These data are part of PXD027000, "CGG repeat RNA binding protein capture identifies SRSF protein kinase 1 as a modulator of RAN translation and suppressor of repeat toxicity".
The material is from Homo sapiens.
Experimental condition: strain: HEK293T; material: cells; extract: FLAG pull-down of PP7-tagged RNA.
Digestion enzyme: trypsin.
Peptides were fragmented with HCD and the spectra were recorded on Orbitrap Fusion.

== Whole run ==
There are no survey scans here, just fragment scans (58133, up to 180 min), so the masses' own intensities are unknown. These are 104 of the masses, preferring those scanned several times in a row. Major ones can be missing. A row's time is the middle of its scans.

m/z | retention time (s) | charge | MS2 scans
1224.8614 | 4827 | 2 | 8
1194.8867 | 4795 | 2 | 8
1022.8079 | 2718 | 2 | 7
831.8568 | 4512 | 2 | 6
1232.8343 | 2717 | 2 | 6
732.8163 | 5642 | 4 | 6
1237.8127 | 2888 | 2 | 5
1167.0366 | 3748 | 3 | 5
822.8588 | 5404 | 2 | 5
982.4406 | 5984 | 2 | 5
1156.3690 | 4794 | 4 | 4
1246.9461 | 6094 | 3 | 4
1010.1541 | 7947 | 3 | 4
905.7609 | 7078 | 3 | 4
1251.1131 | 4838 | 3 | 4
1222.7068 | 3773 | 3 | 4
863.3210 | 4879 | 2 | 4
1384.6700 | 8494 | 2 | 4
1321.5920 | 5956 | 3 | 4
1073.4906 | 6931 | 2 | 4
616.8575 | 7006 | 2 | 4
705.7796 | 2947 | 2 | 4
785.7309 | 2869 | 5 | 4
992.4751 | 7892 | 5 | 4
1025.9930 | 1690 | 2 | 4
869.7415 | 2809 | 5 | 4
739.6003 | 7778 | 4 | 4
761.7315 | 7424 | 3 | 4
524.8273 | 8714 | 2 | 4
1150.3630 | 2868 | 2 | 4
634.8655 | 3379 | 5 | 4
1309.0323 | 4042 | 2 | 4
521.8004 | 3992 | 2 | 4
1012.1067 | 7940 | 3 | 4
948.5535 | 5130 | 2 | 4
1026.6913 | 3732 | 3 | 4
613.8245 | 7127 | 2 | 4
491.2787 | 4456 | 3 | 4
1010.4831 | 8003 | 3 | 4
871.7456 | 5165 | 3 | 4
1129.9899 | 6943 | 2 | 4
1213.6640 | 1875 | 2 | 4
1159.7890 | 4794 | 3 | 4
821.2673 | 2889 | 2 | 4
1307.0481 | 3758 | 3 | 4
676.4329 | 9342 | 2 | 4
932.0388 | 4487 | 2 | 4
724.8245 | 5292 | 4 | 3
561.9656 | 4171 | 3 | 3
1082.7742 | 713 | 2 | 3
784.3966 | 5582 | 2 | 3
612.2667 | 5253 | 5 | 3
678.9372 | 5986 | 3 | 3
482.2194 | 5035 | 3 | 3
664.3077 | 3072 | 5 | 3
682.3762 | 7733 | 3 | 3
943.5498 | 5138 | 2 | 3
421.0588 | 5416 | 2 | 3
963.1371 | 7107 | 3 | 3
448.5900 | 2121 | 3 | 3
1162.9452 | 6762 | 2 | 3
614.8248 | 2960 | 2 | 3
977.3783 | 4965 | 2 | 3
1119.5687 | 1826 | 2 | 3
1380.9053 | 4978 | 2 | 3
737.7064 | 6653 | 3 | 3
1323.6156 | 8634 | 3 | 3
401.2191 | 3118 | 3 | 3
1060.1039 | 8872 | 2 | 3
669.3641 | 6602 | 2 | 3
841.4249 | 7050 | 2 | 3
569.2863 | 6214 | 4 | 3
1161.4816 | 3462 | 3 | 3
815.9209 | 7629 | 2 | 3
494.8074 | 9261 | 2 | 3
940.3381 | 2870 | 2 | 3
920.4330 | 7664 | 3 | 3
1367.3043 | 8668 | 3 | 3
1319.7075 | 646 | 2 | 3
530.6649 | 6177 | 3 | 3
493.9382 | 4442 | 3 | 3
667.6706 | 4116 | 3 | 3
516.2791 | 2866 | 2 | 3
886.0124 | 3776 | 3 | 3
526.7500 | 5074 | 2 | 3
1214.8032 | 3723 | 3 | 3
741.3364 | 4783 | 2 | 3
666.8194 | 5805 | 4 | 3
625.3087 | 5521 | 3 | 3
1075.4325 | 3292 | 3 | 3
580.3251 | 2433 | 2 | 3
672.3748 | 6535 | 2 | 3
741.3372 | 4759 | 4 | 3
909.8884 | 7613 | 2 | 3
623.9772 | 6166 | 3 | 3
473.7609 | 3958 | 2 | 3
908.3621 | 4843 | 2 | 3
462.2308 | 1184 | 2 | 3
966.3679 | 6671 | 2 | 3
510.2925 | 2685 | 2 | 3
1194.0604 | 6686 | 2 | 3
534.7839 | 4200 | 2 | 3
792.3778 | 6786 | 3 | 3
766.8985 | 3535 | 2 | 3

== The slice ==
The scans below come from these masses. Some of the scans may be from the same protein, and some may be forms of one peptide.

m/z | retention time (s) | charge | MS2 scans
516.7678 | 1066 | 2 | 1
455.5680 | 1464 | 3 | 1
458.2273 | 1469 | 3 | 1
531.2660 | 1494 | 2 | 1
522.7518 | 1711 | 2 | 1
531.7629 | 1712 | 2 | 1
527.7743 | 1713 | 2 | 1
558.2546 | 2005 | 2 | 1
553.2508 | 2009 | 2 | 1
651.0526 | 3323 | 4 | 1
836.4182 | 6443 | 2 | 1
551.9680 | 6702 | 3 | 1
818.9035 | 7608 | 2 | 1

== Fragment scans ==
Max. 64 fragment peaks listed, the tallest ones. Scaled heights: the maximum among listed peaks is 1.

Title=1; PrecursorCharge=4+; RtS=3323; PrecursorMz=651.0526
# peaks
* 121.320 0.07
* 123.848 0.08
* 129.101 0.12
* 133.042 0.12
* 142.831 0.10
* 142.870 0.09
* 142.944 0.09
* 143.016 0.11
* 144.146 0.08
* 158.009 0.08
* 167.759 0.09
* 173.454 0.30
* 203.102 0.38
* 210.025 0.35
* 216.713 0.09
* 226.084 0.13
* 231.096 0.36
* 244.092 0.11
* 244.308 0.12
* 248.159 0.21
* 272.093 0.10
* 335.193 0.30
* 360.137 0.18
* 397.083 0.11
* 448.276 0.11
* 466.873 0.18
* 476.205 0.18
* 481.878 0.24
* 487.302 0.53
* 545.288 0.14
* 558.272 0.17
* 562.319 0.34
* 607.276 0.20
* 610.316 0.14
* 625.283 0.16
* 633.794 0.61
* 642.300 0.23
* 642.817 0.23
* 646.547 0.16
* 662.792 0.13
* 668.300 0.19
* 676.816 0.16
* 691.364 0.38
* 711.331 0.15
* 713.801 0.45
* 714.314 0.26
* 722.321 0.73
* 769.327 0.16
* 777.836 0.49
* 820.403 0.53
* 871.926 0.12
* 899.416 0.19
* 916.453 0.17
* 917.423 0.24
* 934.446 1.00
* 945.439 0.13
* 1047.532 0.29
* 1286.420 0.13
Possible peptides:
1. TEENKIQHN(+0.98)GNC(+57.02)QLNEENLSTK | moderate
2. TEEN(+0.98)KIQHNGNC(+57.02)QLNEENLSTK | very weak
3. TEENKIQHNGN(+0.98)C(+57.02)QLNEENLSTK | very weak
Too few site-determining ions to place the modification firmly.
From: Splicing regulatory glutamine/lysine-rich protein 1 (SREK1, Q8WXA9)
Matched peaks under the best match:
| m/z | ion |
|---|---|
| 129.10 | y(1)-H2O |
| 133.04 | imm. C(cam) |
| 203.10 | a(2) |
| 226.08 | internal EN-H2O |
| 231.10 | b(2) |
| 244.09 | internal EN |
| 248.16 | y(2) |
| 335.19 | y(3) |
| 360.14 | b(3) |
| 448.28 | y(4) |
| 476.21 | b(12)+++ |
| 545.29 | y(5)-NH3 |
| 562.32 | y(5) |
| 625.28 | b(11)-NH3++ |
| 633.79 | b(11)++ |
| 646.55 | prec-H2O++++ |
| 691.36 | y(6) |
| 713.80 | b(12)++ |
| 769.33 | b(13)-NH3++ |
| 777.84 | b(13)++ |
| 820.40 | y(7) |
| 917.42 | y(8)-NH3 |
| 934.45 | y(8) |
| 1047.53 | y(9) |

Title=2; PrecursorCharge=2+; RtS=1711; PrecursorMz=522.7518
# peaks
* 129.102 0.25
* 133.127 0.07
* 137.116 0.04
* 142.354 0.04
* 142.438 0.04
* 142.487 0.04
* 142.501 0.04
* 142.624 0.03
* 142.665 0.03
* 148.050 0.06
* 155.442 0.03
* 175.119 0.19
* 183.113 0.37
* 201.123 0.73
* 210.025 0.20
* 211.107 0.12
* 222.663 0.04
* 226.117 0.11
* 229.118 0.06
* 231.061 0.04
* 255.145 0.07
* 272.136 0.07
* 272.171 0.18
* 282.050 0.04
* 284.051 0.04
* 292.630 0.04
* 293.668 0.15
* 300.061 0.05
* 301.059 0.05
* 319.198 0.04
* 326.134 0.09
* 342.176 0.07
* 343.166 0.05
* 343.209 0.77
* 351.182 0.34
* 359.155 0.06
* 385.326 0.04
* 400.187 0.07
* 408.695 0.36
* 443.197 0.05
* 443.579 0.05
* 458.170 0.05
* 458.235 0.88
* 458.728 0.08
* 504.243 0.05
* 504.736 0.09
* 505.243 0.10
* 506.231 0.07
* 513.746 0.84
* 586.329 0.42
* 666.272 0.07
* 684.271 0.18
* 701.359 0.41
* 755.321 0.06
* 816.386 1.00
Possible peptides:
1. EVDDKDAPR | very strong
From: Splicing regulatory glutamine/lysine-rich protein 1 (SREK1, Q8WXA9)
Matched peaks:
| m/z | ion |
|---|---|
| 175.12 | y(1) |
| 201.12 | a(2) |
| 211.11 | b(2)-H2O |
| 229.12 | b(2) |
| 231.06 | internal DD |
| 255.15 | y(2)-NH3 |
| 272.17 | y(2) |
| 293.67 | y(5)++ |
| 326.13 | b(3)-H2O |
| 342.18 | y(6)-H2O++ |
| 343.21 | y(3) |
| 351.18 | y(6)++ |
| 359.16 | internal DDK |
| 400.19 | y(7)-NH3++ |
| 408.70 | y(7)++ |
| 458.24 | y(4) |
| 513.75 | prec-H2O++ |
| 586.33 | y(5) |
| 701.36 | y(6) |
| 755.32 | b(7)-H2O |
| 816.39 | y(7) |

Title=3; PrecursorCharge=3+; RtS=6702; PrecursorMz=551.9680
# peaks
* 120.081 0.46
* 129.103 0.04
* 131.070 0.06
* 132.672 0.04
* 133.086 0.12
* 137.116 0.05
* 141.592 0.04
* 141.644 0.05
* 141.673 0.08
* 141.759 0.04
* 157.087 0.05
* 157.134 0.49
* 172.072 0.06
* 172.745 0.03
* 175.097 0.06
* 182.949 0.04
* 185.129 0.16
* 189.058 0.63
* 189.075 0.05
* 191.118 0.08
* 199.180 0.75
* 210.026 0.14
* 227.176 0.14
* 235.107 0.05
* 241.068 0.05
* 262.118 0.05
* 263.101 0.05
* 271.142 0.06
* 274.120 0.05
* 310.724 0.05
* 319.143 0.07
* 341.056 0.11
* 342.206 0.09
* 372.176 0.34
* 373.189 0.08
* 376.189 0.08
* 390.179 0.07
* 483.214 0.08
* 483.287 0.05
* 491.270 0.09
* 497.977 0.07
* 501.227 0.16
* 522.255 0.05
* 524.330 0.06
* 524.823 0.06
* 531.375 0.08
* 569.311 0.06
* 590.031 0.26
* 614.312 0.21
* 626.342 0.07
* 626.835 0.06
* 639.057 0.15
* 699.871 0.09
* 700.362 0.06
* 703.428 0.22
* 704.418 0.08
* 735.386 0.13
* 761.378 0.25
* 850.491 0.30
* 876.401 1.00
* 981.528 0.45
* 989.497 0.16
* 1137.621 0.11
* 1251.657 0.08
Possible peptides:
1. ALAFNGVMFGDR(+10.01)PLK(+8.01) | very strong
From: Splicing regulatory glutamine/lysine-rich protein 1 (SREK1, Q8WXA9)
Matched peaks:
| m/z | ion |
|---|---|
| 120.08 | imm. F |
| 137.12 | y(1)-H2O |
| 157.13 | a(2) |
| 185.13 | b(2) |
| 271.14 | internal NGV |
| 319.14 | internal FNG |
| 390.18 | internal AFNG |
| 491.27 | y(8)++ |
| 531.38 | y(4) |
| 569.31 | y(10)++ |
| 626.34 | y(11)++ |
| 699.87 | y(12)++ |
| 703.43 | y(6) |
| 735.39 | y(13)++ |
| 850.49 | y(7) |
| 981.53 | y(8) |
| 1137.62 | y(10) |
| 1251.66 | y(11) |

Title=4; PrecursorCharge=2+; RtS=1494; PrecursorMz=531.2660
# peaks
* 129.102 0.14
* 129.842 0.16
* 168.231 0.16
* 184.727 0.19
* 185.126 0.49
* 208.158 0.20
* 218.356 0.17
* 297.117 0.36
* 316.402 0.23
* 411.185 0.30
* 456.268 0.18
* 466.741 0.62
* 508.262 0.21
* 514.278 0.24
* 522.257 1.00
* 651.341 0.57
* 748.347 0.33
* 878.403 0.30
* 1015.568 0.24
Possible peptides:
1. ER(+10.01)DHISER(+10.01) | very strong
From: Splicing regulatory glutamine/lysine-rich protein 1 (SREK1, Q8WXA9)
Matched peaks:
| m/z | ion |
|---|---|
| 185.13 | y(1) |
| 411.19 | b(3) |
| 466.74 | y(7)++ |
| 514.28 | y(4) |
| 522.26 | prec-H2O++ |
| 651.34 | y(5) |
| 748.35 | b(6) |

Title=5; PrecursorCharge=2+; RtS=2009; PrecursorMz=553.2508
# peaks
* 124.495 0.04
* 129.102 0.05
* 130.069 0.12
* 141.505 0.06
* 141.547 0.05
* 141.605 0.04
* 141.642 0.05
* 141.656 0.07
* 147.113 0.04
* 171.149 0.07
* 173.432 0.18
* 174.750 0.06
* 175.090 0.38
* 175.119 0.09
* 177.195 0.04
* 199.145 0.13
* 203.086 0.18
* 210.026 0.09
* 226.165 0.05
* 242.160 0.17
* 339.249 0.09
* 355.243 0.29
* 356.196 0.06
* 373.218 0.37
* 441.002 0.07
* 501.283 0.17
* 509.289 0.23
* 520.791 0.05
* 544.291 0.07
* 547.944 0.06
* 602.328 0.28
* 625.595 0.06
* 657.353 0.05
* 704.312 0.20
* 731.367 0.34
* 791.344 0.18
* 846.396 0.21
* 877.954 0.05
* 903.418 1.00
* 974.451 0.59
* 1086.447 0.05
Possible peptides:
1. MAGDETQPTR | very strong
From: Splicing regulatory glutamine/lysine-rich protein 1 (SREK1, Q8WXA9)
Matched peaks:
| m/z | ion |
|---|---|
| 175.09 | a(2) |
| 175.12 | y(1) |
| 203.09 | b(2) |
| 356.20 | y(3)-NH3 |
| 373.22 | y(3) |
| 501.28 | y(4) |
| 602.33 | y(5) |
| 731.37 | y(6) |
| 846.40 | y(7) |
| 903.42 | y(8) |
| 974.45 | y(9) |

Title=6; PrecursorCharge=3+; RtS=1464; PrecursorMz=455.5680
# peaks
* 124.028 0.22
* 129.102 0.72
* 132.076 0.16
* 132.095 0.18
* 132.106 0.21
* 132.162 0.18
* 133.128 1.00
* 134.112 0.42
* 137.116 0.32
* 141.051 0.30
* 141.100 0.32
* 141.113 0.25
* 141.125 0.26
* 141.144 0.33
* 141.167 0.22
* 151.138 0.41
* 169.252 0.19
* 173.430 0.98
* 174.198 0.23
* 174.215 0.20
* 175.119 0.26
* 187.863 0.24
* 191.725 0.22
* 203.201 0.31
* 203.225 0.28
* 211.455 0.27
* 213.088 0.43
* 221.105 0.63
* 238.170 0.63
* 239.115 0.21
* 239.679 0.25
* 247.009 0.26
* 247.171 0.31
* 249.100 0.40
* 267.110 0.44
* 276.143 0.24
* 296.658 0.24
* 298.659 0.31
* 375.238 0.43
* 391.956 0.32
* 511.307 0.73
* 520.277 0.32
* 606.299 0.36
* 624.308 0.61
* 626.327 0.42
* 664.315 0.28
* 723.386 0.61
Possible peptides:
1. EHNK(+4.03)EPDSSVSK(+4.03) | very strong
From: Splicing regulatory glutamine/lysine-rich protein 1 (SREK1, Q8WXA9)
Matched peaks:
| m/z | ion |
|---|---|
| 133.13 | y(1)-H2O |
| 134.11 | y(1)-NH3 |
| 151.14 | y(1) |
| 238.17 | y(2) |
| 239.12 | a(2) |
| 249.10 | b(2)-H2O |
| 267.11 | b(2) |
| 511.31 | y(5) |
| 624.31 | b(5)-H2O |
| 626.33 | y(6) |
| 723.39 | y(7) |

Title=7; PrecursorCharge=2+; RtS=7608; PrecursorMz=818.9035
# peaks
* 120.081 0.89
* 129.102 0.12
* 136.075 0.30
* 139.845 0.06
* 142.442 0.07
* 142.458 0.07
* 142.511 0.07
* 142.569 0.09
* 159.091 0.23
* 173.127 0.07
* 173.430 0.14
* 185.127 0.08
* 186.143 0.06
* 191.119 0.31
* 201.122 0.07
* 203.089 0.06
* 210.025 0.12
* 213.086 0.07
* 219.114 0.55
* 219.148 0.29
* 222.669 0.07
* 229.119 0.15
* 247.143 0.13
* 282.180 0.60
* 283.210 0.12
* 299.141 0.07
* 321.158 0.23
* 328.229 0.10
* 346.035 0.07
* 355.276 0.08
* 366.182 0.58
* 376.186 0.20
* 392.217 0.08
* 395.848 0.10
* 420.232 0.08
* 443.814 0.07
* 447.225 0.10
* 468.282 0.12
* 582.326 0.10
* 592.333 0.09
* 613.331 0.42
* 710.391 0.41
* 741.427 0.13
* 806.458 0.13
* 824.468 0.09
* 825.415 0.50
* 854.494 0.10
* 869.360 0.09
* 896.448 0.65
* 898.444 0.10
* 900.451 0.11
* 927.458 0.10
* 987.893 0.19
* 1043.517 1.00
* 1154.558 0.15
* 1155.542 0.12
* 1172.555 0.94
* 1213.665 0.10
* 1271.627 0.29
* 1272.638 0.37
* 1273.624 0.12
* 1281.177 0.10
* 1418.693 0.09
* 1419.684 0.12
Possible peptides:
1. FAFVEFADQNSVPR(+10.01) | very strong
From: Splicing regulatory glutamine/lysine-rich protein 1 (SREK1, Q8WXA9)
Matched peaks:
| m/z | ion |
|---|---|
| 120.08 | imm. F |
| 185.13 | y(1) |
| 191.12 | a(2) |
| 201.12 | internal VE-CO |
| 219.11 | b(2) |
| 219.15 | internal FV-CO |
| 229.12 | internal VE |
| 247.14 | internal FV |
| 282.18 | y(2) |
| 366.18 | b(3) |
| 376.19 | internal FVE |
| 447.23 | internal AFVE |
| 468.28 | y(4) |
| 582.33 | y(5) |
| 710.39 | y(6) |
| 825.42 | y(7) |
| 896.45 | y(8) |
| 1043.52 | y(9) |
| 1154.56 | y(10)-H2O |
| 1155.54 | y(10)-NH3 |
| 1172.56 | y(10) |
| 1271.63 | y(11) |
| 1272.64 | y(11) 13C |
| 1418.69 | y(12) |

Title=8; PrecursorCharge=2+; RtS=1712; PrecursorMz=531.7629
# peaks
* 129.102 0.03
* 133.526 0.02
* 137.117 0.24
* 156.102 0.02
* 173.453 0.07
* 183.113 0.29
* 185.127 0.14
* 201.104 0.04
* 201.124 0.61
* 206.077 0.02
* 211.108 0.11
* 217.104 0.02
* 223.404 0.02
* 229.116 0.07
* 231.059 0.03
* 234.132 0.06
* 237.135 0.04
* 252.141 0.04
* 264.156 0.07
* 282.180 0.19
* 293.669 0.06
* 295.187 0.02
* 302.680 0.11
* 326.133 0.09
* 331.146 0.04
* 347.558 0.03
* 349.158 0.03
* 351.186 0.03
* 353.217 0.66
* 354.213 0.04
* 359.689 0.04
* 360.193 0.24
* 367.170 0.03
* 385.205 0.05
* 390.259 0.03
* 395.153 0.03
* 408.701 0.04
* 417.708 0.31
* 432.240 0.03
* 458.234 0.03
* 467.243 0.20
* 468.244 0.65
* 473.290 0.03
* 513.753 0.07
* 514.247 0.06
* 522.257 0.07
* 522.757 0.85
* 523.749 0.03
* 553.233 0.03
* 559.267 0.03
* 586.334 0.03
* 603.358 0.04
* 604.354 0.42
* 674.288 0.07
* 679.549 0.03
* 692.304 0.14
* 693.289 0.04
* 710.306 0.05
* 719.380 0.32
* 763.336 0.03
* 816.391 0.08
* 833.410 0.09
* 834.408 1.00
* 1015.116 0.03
Compared with scan 2, the neutral mass is about 18.02 Da heavier. The peaks in common include scan 2's b(2). Shifted by that mass, divided by the ion's charge: scan 2's y(5) to 604.35, y(5)++ to 302.68, y(6) to 719.38, y(6)++ to 360.19, y(7) to 834.41.
Possible peptides:
1. EVDDK(+8.01)DAPR(+10.01) | very strong
From: Splicing regulatory glutamine/lysine-rich protein 1 (SREK1, Q8WXA9)
Matched peaks:
| m/z | ion |
|---|---|
| 185.13 | y(1) |
| 201.12 | a(2) |
| 211.11 | b(2)-H2O |
| 229.12 | b(2) |
| 282.18 | y(2) |
| 302.68 | y(5)++ |
| 326.13 | b(3)-H2O |
| 351.19 | y(6)-H2O++ |
| 353.22 | y(3) |
| 360.19 | y(6)++ |
| 367.17 | internal DDK(+8.01) |
| 408.70 | y(7)-H2O++ |
| 417.71 | y(7)++ |
| 458.23 | y(8)-H2O++ |
| 467.24 | y(8)++ |
| 468.24 | y(4) |
| 522.76 | prec-H2O++ |
| 604.35 | y(5) |
| 692.30 | b(6)-H2O |
| 710.31 | b(6) |
| 719.38 | y(6) |
| 763.34 | b(7)-H2O |
| 816.39 | y(7)-H2O |
| 834.41 | y(7) |

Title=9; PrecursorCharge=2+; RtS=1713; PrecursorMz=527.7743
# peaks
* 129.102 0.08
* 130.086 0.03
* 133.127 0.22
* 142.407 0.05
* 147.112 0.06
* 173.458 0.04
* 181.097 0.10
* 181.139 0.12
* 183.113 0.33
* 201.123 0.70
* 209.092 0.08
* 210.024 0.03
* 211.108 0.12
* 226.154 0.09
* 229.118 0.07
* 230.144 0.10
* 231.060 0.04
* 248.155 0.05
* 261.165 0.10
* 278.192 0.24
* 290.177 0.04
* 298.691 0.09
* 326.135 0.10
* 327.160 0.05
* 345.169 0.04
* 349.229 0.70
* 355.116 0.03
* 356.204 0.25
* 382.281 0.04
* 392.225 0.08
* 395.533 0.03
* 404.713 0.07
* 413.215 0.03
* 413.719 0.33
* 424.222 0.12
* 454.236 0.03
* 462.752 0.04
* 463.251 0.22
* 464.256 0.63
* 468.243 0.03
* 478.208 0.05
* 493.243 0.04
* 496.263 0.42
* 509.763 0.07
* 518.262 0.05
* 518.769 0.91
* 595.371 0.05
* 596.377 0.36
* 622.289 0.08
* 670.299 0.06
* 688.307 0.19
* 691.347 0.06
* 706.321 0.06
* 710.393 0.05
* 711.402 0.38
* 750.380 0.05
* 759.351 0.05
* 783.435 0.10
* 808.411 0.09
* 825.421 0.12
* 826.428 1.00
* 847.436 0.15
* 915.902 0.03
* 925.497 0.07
Against scan 2, this peptide measures about 10.05 Da heavier. Recurring here: scan 2's b(2). Shifted by that mass, divided by the ion's charge: that scan's y(5) to 596.38, y(5)++ to 298.69, y(6) to 711.40, y(6)++ to 356.20, y(7) to 826.43.
Possible peptides:
1. EVDDK(+4.03)DAPR(+6.02) | very strong
From: Splicing regulatory glutamine/lysine-rich protein 1 (SREK1, Q8WXA9)
Matched peaks:
| m/z | ion |
|---|---|
| 181.14 | y(1) |
| 201.12 | a(2) |
| 211.11 | b(2)-H2O |
| 229.12 | b(2) |
| 231.06 | internal DD |
| 248.16 | internal DK(+4.03) |
| 261.17 | y(2)-NH3 |
| 278.19 | y(2) |
| 290.18 | y(5)-NH3++ |
| 298.69 | y(5)++ |
| 326.14 | b(3)-H2O |
| 349.23 | y(3) |
| 356.20 | y(6)++ |
| 404.71 | y(7)-H2O++ |
| 413.72 | y(7)++ |
| 463.25 | y(8)++ |
| 464.26 | y(4) |
| 478.21 | internal DDK(+4.03)D |
| 518.77 | prec-H2O++ |
| 596.38 | y(5) |
| 688.31 | b(6)-H2O |
| 706.32 | b(6) |
| 711.40 | y(6) |
| 759.35 | b(7)-H2O |
| 808.41 | y(7)-H2O |
| 826.43 | y(7) |
| 925.50 | y(8) |

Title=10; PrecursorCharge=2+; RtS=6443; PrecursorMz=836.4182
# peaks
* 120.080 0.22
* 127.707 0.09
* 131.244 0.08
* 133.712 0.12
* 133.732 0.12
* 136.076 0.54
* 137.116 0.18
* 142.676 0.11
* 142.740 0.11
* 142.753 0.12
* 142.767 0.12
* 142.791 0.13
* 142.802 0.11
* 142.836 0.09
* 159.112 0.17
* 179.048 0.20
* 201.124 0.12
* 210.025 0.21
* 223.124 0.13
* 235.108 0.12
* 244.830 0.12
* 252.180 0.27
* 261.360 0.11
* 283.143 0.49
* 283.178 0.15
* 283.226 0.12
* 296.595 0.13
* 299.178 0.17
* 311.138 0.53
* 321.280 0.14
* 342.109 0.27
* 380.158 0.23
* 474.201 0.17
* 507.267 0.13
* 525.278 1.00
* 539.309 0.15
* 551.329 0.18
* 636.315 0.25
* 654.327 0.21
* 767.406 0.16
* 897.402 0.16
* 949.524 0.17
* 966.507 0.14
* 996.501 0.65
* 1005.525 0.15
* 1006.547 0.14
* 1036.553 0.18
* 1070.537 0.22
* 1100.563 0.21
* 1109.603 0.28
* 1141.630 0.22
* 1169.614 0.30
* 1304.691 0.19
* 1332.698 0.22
Possible peptides:
1. EAQSFISAAIEPESGK(+8.01) | strong
From: Splicing regulatory glutamine/lysine-rich protein 1 (SREK1, Q8WXA9)
Matched peaks:
| m/z | ion |
|---|---|
| 120.08 | imm. F |
| 137.12 | y(1)-H2O |
| 299.18 | y(3) |
| 311.14 | b(3)-H2O |
| 507.27 | y(5)-H2O |
| 525.28 | y(5) |
| 636.32 | y(6)-H2O |
| 654.33 | y(6) |
| 767.41 | y(7) |
| 996.50 | y(10) |
| 1109.60 | y(11) |

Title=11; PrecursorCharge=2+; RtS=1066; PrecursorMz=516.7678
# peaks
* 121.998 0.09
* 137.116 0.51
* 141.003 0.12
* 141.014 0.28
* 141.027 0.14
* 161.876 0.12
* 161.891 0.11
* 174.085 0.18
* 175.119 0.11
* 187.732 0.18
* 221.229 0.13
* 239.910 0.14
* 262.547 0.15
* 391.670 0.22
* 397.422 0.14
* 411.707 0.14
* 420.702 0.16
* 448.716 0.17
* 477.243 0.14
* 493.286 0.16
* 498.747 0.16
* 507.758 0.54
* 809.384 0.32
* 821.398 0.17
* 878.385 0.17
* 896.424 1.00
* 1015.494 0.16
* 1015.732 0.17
Possible peptides:
1. K(+8.01)SSNDR(+10.01)DGK(+8.01) | very strong
From: Splicing regulatory glutamine/lysine-rich protein 1 (SREK1, Q8WXA9)
Matched peaks:
| m/z | ion |
|---|---|
| 137.12 | y(1)-H2O |
| 448.72 | y(8)++ |
| 493.29 | y(4) |
| 507.76 | prec-H2O++ |
| 809.38 | y(7) |
| 821.40 | b(7) |
| 896.42 | y(8) |

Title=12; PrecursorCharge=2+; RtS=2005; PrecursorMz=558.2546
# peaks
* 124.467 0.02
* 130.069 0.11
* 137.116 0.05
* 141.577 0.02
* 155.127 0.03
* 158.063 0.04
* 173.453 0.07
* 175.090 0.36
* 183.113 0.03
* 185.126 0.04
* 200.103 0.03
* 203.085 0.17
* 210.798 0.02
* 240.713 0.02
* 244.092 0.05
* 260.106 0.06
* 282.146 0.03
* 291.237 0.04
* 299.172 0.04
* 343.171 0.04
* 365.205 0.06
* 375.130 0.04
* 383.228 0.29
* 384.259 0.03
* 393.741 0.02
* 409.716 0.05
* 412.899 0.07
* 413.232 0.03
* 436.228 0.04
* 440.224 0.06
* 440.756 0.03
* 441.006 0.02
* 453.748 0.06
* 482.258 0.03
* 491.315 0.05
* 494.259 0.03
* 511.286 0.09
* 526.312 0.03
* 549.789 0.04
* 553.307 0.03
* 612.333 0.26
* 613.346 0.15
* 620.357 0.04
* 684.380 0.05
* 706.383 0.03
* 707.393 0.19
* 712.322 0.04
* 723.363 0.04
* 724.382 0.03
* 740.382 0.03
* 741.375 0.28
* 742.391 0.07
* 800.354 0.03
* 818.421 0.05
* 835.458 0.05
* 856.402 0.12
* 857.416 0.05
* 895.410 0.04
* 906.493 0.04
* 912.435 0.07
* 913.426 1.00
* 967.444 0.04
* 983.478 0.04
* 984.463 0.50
Relative to scan 5, the neutral mass is about 10.01 Da heavier. Shared peaks include that scan's b(2). Shifted by that mass: scan 5's y(1) to 185.13, y(3) to 383.23, y(4) to 511.29, y(5) to 612.33, y(6) to 741.38.
Possible peptides:
1. MAGDETQPTR(+10.01) | very strong
From: Splicing regulatory glutamine/lysine-rich protein 1 (SREK1, Q8WXA9)
Matched peaks:
| m/z | ion |
|---|---|
| 175.09 | a(2) |
| 185.13 | y(1) |
| 203.09 | b(2) |
| 244.09 | internal AGD |
| 260.11 | b(3) |
| 375.13 | b(4) |
| 383.23 | y(3) |
| 494.26 | y(4)-NH3 |
| 511.29 | y(4) |
| 612.33 | y(5) |
| 723.36 | y(6)-H2O |
| 741.38 | y(6) |
| 856.40 | y(7) |
| 895.41 | y(8)-H2O |
| 913.43 | y(8) |
| 984.46 | y(9) |

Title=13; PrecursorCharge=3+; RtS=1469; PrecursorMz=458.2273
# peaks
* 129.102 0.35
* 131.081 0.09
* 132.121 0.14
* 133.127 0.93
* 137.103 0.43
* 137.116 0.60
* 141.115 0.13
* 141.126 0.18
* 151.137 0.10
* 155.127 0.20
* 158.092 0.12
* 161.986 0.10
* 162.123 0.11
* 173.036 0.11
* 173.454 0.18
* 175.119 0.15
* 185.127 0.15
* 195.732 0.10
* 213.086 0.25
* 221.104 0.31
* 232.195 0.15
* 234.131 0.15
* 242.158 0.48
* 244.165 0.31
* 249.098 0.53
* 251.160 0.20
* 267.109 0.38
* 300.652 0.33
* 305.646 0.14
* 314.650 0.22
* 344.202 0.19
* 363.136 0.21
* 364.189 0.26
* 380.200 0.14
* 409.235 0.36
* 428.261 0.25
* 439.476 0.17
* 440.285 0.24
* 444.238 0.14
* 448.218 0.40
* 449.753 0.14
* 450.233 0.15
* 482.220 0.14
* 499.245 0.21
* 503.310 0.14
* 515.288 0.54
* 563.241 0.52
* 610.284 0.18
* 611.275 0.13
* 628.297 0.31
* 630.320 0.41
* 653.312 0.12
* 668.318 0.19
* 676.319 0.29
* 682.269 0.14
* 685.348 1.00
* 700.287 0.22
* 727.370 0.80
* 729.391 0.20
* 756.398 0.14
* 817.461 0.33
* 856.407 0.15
Possible peptides:
1. EHNK(+8.01)EPDSSVSK(+8.01) | very strong
From: Splicing regulatory glutamine/lysine-rich protein 1 (SREK1, Q8WXA9)
Matched peaks:
| m/z | ion |
|---|---|
| 137.12 | y(1)-H2O |
| 155.13 | y(1) |
| 242.16 | y(2) |
| 249.10 | b(2)-H2O |
| 267.11 | b(2) |
| 314.65 | b(5)-H2O++ |
| 363.14 | b(3)-H2O |
| 364.19 | y(7)++ |
| 380.20 | internal NK(+8.01)E |
| 428.26 | y(4) |
| 499.25 | b(4)-H2O |
| 515.29 | y(5) |
| 628.30 | b(5)-H2O |
| 630.32 | y(6) |
| 727.37 | y(7) |
| 856.41 | y(8) |

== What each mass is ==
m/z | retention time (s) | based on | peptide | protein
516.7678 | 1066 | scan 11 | K(+8.01)SSNDR(+10.01)DGK(+8.01) | SREK1
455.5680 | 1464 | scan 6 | EHNK(+4.03)EPDSSVSK(+4.03) | SREK1
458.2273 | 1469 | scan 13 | EHNK(+8.01)EPDSSVSK(+8.01) | SREK1
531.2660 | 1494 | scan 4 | ER(+10.01)DHISER(+10.01) | SREK1
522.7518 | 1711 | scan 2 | EVDDKDAPR | SREK1
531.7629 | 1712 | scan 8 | EVDDK(+8.01)DAPR(+10.01) | SREK1
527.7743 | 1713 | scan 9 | EVDDK(+4.03)DAPR(+6.02) | SREK1
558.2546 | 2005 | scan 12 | MAGDETQPTR(+10.01) | SREK1
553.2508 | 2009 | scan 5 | MAGDETQPTR | SREK1
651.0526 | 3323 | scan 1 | TEENKIQHN(+0.98)GNC(+57.02)QLNEENLSTK (site uncertain) | SREK1
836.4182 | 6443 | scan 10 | EAQSFISAAIEPESGK(+8.01) | SREK1
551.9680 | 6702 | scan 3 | ALAFNGVMFGDR(+10.01)PLK(+8.01) | SREK1
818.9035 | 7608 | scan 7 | FAFVEFADQNSVPR(+10.01) | SREK1

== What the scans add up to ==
- Scans 1, 2, 3, 4, 5, 6, 7, 8, 9, 10, 11, 12 and 13: 9 peptides of Splicing regulatory glutamine/lysine-rich protein 1 (SREK1, Q8WXA9). These scans cover residues 98-136, 168-183, 422-429, 440-448 and 462-504 of its 508 residues.